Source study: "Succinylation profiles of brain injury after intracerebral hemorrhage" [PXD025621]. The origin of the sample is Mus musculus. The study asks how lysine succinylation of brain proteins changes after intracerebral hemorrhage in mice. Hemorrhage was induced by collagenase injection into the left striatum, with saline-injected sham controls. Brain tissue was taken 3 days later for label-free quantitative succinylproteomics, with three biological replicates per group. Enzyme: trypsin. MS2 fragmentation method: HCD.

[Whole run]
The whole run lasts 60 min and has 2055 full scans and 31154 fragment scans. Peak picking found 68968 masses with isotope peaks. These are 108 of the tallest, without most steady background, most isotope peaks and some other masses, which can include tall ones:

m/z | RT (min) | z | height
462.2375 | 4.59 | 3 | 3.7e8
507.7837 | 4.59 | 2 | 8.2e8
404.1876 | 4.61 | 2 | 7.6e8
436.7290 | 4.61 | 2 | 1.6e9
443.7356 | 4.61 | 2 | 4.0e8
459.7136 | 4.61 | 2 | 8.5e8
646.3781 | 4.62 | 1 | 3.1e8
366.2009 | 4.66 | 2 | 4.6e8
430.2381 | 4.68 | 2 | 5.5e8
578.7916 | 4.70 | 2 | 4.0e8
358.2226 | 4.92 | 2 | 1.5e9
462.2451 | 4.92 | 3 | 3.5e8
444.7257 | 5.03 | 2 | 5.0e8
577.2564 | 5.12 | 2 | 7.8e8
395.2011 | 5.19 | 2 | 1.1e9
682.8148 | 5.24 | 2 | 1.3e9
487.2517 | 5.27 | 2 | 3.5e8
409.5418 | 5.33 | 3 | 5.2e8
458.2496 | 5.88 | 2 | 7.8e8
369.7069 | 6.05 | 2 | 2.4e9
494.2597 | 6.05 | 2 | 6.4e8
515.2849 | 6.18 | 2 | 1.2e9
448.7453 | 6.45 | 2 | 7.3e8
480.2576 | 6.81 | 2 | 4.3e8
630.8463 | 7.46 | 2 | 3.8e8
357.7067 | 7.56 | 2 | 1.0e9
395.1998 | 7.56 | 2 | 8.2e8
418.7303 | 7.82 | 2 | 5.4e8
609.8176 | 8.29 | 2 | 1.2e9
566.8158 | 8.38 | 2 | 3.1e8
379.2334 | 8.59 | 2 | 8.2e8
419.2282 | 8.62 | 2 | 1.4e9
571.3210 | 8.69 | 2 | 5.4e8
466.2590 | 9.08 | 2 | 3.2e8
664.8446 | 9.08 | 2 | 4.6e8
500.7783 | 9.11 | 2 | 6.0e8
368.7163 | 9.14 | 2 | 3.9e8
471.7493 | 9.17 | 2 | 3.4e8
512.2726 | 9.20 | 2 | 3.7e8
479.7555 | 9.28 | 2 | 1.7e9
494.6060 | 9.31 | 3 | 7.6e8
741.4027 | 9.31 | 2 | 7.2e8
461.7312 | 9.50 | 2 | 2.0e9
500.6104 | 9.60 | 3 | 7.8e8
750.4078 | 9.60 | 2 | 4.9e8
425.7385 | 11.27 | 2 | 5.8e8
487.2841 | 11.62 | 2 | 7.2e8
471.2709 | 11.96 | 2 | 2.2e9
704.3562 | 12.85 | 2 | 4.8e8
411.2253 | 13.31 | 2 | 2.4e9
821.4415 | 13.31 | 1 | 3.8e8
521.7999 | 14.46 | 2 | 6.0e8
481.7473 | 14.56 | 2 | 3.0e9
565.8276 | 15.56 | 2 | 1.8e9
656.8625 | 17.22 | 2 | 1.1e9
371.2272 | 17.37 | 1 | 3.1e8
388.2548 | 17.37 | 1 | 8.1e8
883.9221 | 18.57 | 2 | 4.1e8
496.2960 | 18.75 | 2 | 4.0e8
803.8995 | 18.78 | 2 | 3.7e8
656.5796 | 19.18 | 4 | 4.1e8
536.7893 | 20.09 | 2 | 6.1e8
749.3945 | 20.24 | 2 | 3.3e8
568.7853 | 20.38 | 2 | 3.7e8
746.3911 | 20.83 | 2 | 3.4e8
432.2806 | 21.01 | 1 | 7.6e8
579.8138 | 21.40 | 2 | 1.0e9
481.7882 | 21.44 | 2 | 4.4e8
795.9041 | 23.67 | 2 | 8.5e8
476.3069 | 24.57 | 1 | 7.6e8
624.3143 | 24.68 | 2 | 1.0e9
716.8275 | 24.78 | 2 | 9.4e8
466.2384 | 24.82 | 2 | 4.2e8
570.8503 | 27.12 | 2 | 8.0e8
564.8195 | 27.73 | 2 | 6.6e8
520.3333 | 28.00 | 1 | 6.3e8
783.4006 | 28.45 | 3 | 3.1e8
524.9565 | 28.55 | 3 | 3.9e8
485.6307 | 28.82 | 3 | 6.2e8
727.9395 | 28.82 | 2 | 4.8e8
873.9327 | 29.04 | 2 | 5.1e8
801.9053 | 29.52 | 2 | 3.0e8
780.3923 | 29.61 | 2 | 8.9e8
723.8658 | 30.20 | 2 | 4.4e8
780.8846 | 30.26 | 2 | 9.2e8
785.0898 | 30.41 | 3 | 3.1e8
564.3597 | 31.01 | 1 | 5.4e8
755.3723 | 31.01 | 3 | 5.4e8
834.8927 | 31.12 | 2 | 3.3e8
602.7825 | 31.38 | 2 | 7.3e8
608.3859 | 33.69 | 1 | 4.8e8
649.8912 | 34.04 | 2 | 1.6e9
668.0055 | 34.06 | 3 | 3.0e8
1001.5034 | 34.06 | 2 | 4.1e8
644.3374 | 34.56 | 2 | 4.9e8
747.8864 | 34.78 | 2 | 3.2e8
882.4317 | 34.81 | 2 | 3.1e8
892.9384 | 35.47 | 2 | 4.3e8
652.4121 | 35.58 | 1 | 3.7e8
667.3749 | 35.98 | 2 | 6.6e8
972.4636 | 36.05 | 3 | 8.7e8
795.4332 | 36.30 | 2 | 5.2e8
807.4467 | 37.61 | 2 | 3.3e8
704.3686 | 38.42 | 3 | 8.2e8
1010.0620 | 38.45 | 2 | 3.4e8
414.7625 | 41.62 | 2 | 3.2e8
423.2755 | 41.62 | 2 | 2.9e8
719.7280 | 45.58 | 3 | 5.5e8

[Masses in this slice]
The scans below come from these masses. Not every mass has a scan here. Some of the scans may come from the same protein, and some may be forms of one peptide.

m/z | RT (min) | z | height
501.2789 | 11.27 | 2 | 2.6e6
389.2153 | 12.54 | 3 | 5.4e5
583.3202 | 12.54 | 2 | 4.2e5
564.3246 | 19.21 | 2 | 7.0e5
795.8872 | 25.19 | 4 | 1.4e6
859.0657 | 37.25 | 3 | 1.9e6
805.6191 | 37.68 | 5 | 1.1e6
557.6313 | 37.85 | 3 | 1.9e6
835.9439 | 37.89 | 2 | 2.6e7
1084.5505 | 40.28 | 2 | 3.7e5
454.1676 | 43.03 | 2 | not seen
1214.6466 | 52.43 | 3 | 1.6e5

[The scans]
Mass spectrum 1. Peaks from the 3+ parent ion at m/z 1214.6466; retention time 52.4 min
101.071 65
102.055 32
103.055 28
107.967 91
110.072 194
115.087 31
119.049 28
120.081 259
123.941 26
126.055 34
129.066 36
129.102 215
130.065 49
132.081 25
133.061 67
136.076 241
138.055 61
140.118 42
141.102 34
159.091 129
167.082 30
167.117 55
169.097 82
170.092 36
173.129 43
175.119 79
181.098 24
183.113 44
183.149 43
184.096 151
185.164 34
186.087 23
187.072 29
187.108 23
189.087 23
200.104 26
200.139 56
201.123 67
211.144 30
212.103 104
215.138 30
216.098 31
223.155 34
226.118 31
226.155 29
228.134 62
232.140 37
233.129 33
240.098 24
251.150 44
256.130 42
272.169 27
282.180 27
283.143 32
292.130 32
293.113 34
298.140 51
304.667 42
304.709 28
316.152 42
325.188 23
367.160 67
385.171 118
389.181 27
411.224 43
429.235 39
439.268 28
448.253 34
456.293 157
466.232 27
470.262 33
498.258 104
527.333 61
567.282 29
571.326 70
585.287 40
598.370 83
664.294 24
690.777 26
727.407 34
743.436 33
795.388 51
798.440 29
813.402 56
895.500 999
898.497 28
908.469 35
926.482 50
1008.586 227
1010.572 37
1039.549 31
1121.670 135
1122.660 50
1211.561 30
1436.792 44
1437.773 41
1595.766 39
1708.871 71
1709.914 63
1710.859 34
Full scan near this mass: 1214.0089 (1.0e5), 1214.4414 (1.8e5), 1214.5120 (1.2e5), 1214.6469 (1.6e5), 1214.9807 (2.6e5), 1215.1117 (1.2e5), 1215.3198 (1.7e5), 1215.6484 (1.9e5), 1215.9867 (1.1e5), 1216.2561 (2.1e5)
ID: VSLGDSSLEADHIISAIPASELSK(+100.02)LLPAEAAPLAR
Confidence in the match: 0.90
Alternatives: none
Peak labels:
175.119: y1
456.293: y4
527.333: y5
598.370: y6
727.407: y7
798.440: y8
895.500: y9
448.253: y9^2
1008.586: y10
1121.670: y11
1436.792: y13
187.108: b2
1211.561: b12
1595.766: b16
1708.871: b17
439.268: y4-NH3
169.097: b2-H2O
282.180: b3-H2O
256.130: internal-PAS
298.140: internal-PAE
385.171: internal-PASE
411.224: internal-LPAE
429.235: internal-LSK(+100.02)
498.258: internal-PASEL
585.287: internal-PASELS
102.055: imm. E
110.072: imm. H

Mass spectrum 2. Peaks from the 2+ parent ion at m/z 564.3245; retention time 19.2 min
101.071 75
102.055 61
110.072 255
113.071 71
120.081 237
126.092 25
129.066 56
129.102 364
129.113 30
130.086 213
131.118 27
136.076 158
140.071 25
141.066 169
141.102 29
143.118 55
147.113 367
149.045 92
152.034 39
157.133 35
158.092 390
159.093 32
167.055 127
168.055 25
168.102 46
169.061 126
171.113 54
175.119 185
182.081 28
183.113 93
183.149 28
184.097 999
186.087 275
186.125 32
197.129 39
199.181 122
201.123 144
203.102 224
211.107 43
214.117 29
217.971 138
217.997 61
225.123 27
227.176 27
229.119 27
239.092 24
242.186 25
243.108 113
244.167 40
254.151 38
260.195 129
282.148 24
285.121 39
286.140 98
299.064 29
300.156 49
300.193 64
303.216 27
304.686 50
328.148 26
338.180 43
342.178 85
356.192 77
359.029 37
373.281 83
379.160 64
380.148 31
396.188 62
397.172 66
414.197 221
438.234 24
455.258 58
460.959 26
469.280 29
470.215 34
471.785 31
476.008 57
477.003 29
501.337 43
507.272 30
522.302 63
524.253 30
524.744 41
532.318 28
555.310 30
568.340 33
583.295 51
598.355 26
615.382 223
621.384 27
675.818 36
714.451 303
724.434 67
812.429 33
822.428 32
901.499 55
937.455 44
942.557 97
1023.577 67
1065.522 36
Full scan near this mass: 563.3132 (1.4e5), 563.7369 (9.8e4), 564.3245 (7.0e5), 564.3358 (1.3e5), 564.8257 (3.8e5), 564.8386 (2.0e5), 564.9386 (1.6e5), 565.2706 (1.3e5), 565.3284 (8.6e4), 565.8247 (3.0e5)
ID: NAK(+100.02)VNQLLK
Confidence in the match: 0.99
Alternatives: none
Peak labels:
147.113: y1
260.195: y2
373.281: y3
501.337: y4
615.382: y5
714.451: y6
942.557: y7
471.785: y7^2
186.087: b2
414.197: b3
129.102: y1-H2O
130.086: y1-NH3
242.186: y2-H2O
598.355: y5-NH3
169.061: b2-NH3
396.188: b3-H2O
397.172: b3-NH3
158.092: a2
342.178: internal-VNQ
356.192: internal-NQL
455.258: internal-VNQL
469.280: internal-NQLL
101.071: imm. Q

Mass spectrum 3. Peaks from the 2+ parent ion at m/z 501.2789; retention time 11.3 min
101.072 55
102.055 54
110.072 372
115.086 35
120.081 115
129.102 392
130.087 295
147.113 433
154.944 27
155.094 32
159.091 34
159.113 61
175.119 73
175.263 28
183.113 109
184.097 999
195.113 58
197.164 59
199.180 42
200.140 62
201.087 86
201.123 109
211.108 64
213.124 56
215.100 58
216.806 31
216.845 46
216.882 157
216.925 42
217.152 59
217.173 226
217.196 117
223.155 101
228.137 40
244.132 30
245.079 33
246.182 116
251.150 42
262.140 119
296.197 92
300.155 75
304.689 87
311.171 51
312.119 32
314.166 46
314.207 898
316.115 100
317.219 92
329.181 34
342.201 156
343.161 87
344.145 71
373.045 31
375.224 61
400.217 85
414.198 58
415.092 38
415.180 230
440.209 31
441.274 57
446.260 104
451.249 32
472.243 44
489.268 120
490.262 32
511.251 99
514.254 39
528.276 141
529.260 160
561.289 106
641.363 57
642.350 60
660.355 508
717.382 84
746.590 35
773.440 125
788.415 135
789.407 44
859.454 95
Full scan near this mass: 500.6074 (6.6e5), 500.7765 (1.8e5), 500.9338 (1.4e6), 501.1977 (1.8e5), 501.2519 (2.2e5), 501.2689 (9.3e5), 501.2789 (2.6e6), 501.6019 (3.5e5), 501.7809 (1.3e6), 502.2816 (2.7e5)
ID: K(+100.02)IVDEAVK
Confidence in the match: 0.99
Alternatives: none
Peak labels:
147.113: y1
246.182: y2
317.219: y3
446.260: y4
561.289: y5
660.355: y6
773.440: y7
342.201: b2
441.274: b3
129.102: y1-H2O
130.087: y1-NH3
642.350: y6-H2O
201.123: a1
314.207: a2
300.155: internal-EAV
316.115: internal-DEA
344.145: internal-VDE
415.180: internal-VDEA
102.055: imm. E

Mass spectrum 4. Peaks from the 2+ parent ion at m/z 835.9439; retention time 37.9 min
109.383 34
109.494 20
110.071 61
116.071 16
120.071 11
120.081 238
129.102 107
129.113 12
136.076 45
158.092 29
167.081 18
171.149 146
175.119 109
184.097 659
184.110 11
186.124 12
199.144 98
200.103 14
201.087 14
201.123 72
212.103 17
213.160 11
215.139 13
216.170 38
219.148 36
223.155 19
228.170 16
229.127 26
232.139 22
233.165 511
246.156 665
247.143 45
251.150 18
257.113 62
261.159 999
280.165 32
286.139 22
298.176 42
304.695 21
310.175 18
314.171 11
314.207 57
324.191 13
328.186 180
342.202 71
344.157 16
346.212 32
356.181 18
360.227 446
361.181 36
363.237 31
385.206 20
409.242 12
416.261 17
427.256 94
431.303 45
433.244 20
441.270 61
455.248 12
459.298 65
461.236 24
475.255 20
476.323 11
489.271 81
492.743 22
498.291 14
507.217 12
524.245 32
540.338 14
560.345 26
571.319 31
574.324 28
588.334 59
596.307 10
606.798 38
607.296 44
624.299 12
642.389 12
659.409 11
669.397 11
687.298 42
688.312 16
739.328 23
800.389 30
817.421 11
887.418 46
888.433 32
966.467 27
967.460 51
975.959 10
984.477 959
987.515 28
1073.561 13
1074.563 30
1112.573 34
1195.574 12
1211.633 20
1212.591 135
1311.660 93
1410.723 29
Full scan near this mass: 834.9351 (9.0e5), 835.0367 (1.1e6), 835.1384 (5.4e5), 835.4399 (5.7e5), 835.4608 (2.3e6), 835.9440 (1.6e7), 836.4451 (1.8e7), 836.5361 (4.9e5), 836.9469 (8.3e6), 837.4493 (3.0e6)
ID: LFVVK(+100.02)PSLYYDAR
Confidence in the match: 0.99
Alternatives: none
Peak labels:
175.119: y1
246.156: y2
361.181: y3
524.245: y4
800.389: y6
887.418: y7
984.477: y8
492.743: y8^2
1212.591: y9
606.798: y9^2
1311.660: y10
1410.723: y11
261.159: b2
360.227: b3
459.298: b4
574.324: b9^2
158.092: y1-NH3
229.127: y2-NH3
344.157: y3-NH3
507.217: y4-NH3
966.467: y8-H2O
669.397: b5-H2O
233.165: a2
431.303: a4
171.149: internal-VV-CO
199.144: internal-VV
201.123: internal-SL
219.148: internal-FV-CO
247.143: internal-FV
280.165: internal-PSL-H2O
298.176: internal-PSL
328.186: internal-VK(+100.02)
346.212: internal-FVV
427.256: internal-VVK(+100.02)
461.236: internal-PSLY
624.299: internal-PSLYY
739.328: internal-PSLYYD
120.081: imm. F
129.113: imm. R
136.076: imm. Y
607.296: y9^2 M+1

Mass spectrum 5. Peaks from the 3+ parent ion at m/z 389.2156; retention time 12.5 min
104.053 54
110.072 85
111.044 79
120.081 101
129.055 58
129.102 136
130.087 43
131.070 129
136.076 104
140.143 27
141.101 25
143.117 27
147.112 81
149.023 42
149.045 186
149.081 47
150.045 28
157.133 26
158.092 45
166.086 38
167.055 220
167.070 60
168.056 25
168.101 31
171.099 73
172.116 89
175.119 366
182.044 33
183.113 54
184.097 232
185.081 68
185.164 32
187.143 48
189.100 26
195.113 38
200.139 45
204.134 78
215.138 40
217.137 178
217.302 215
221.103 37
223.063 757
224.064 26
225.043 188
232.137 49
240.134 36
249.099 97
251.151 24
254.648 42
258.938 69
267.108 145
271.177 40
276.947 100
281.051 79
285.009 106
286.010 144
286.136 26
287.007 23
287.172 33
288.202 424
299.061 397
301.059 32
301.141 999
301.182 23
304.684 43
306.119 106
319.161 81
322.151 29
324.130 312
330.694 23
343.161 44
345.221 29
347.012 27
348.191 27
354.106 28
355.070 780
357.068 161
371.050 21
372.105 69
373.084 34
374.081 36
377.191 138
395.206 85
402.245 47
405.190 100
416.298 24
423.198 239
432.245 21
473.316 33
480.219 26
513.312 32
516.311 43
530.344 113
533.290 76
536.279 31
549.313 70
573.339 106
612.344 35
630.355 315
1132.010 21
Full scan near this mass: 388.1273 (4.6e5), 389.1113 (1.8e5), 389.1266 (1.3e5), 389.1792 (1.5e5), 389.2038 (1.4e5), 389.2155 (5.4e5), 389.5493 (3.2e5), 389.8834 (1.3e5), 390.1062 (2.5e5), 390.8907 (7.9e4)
ID: EHGVLGGK(+100.02)LR
Confidence in the match: 0.99
Alternatives: none
Peak labels:
175.119: y1
288.202: y2
516.311: y3
573.339: y4
287.172: y4^2
630.355: y5
267.108: b2
324.130: b3
423.198: b4
536.279: b5
158.092: y1-NH3
271.177: y2-NH3
249.099: b2-H2O
306.119: b3-H2O
405.190: b4-H2O
395.206: a4
343.161: internal-GGK(+100.02)
110.072: imm. H

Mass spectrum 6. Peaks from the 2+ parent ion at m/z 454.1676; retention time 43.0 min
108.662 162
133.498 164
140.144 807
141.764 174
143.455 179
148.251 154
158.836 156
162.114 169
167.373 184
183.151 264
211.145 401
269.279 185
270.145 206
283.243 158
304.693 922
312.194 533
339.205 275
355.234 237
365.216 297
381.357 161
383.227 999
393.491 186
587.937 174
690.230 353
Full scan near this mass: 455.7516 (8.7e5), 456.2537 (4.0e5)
ID: unassigned

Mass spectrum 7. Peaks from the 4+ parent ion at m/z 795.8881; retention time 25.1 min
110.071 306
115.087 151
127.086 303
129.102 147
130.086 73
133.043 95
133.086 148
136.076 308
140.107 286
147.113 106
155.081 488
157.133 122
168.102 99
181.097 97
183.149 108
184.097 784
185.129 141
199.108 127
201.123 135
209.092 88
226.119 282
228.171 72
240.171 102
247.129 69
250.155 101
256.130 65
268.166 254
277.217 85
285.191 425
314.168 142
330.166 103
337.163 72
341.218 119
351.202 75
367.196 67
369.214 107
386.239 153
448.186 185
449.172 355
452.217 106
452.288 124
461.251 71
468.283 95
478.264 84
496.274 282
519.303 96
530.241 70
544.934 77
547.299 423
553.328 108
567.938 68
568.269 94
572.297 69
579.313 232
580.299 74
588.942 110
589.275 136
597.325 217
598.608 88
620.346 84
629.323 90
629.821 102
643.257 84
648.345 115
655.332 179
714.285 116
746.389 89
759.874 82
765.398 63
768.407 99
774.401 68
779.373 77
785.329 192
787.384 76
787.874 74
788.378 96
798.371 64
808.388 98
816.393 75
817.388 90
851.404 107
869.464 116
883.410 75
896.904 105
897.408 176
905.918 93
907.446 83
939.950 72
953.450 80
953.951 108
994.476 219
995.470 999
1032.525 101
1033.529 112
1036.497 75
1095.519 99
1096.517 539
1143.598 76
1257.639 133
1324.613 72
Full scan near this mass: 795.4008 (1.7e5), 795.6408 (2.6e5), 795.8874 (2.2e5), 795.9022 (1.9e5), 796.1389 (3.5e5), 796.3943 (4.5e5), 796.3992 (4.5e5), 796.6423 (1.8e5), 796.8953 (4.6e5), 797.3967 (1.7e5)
ID: EPPSHC(+57.02)LVHLHK(+100.02)NC(+57.02)IPQYTIGHWQK at M+1
Confidence in the match: 0.40
Alternatives: none
Peak labels:
147.113: y1
461.251: y3
655.332: y5
869.464: y7
1032.525: y8
1257.639: y10
629.323: y10^2
129.102: y1-H2O
130.086: y1-NH3
580.299: y4-H2O
209.092: b2-H2O
530.241: b5-H2O
816.393: b13-H2O^2
896.904: b14-NH3^2
953.450: b15-NH3^2
199.108: a2
110.071: imm. H
133.043: imm. C(cam)
136.076: imm. Y
629.821: y10^2 M+1
897.408: b14-NH3^2 M+1
953.951: b15-NH3^2 M+1
1033.529: y8 M+1

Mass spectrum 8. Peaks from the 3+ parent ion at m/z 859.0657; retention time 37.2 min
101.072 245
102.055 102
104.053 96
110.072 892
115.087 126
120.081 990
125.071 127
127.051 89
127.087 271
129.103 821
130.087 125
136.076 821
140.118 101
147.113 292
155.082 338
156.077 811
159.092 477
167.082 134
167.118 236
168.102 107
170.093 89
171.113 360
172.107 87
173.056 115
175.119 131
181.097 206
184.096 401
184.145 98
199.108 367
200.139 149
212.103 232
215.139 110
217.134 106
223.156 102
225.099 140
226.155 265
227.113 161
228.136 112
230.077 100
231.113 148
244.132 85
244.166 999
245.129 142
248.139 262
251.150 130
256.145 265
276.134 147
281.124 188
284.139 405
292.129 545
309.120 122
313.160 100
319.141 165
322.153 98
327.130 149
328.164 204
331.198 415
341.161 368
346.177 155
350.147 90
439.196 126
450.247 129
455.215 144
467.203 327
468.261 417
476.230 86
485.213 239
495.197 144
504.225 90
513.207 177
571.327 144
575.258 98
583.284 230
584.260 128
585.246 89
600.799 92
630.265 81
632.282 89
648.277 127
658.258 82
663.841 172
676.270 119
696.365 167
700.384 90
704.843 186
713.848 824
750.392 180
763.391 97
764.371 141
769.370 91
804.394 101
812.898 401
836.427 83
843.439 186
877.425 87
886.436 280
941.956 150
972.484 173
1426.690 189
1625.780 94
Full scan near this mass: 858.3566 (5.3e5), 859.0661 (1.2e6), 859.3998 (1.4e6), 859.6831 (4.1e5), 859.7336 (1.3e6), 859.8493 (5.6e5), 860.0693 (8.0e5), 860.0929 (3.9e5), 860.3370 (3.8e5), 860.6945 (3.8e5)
ID: GDGPWYQFPTPEK(+100.02)EFIDHSPK
Confidence in the match: 0.99
Alternatives: none
Peak labels:
147.113: y1
244.166: y2
331.198: y3
468.261: y4
583.284: y5
696.365: y6
843.439: y7
972.484: y8
600.799: y9^2
1426.690: y11
713.848: y11^2
764.371: y12^2
812.898: y13^2
886.436: y14^2
173.056: b2
230.077: b3
327.130: b4
513.207: b5
676.270: b6
129.103: y1-H2O
130.087: y1-NH3
226.155: y2-H2O
450.247: y4-H2O
704.843: y11-H2O^2
804.394: y13-NH3^2
877.425: y14-H2O^2
941.956: y15-NH3^2
309.120: b4-H2O
495.197: b5-H2O
658.258: b6-H2O
485.213: a5
648.277: a6
127.087: internal-GP-CO
155.082: internal-GP
171.113: internal-PT-CO
181.097: internal-PT-H2O
199.108: internal-PT
217.134: internal-FP-CO
225.099: internal-HS
245.129: internal-FP
248.139: internal-QF-CO
256.145: internal-PW-CO
276.134: internal-QF
284.139: internal-PW
292.129: internal-YQ
322.153: internal-HSP
328.164: internal-FPT-H2O
341.161: internal-GPW
346.177: internal-FPT
439.196: internal-YQF
455.215: internal-PEK(+100.02)
504.225: internal-GPWY
575.258: internal-PWYQ
584.260: internal-PEK(+100.02)E
101.072: imm. Q
102.055: imm. E
110.072: imm. H
120.081: imm. F
136.076: imm. Y
159.092: imm. W

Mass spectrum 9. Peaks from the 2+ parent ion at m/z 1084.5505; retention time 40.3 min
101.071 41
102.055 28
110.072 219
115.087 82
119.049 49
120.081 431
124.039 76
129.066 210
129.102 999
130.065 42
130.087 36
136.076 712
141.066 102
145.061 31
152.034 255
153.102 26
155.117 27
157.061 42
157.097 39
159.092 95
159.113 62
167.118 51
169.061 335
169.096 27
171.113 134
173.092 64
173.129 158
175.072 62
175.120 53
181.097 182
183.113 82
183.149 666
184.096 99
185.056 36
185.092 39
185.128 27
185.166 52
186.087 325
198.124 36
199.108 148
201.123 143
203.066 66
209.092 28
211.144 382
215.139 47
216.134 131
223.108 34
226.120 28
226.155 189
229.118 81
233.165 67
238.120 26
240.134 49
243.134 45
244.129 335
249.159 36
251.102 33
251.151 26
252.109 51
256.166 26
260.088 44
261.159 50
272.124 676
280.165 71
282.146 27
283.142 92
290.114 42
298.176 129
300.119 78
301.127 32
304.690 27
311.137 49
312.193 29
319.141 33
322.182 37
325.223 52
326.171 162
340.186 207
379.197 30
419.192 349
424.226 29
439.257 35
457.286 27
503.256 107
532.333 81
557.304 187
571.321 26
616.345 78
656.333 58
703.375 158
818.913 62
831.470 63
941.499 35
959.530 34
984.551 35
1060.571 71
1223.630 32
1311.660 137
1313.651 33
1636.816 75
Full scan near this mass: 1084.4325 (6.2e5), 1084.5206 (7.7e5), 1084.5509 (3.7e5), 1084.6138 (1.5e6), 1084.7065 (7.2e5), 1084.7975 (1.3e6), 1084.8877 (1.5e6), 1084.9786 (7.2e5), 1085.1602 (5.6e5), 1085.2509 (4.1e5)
ID: no peptide assigned

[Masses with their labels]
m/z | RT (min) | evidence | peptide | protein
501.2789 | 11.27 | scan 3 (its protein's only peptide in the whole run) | K(+100.02)IVDEAVK | Acss1 (rests on one peptide)
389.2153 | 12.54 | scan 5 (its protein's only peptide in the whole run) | EHGVLGGK(+100.02)LR | Ddah2 (rests on one peptide)
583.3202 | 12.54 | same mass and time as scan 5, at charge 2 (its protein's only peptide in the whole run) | EHGVLGGK(+100.02)LR | Ddah2 (rests on one peptide)
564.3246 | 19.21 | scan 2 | NAK(+100.02)VNQLLK | Pafah1b2
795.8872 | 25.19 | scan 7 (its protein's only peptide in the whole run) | EPPSHC(+57.02)LVHLHK(+100.02)NC(+57.02)IPQYTIGHWQK at M+1 (only a guess) | Ppox, if the peptide is right (rests on one peptide)
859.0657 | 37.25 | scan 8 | GDGPWYQFPTPEK(+100.02)EFIDHSPK | Ndufb5
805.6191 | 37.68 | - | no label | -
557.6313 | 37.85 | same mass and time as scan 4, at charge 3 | LFVVK(+100.02)PSLYYDAR | Ndufb5
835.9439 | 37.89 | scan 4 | LFVVK(+100.02)PSLYYDAR | Ndufb5
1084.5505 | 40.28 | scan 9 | no label | -
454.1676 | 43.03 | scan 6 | no label | -
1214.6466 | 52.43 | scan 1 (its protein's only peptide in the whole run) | VSLGDSSLEADHIISAIPASELSK(+100.02)LLPAEAAPLAR | Ppox (rests on one peptide)

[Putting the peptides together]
- Scans 4 and 8: 2 peptides of NADH dehydrogenase [ubiquinone] 1 beta subcomplex subunit 5, mitochondrial (Ndufb5, Q9CQH3). These scans cover residues 54-66 and 164-184 of its 189 residues.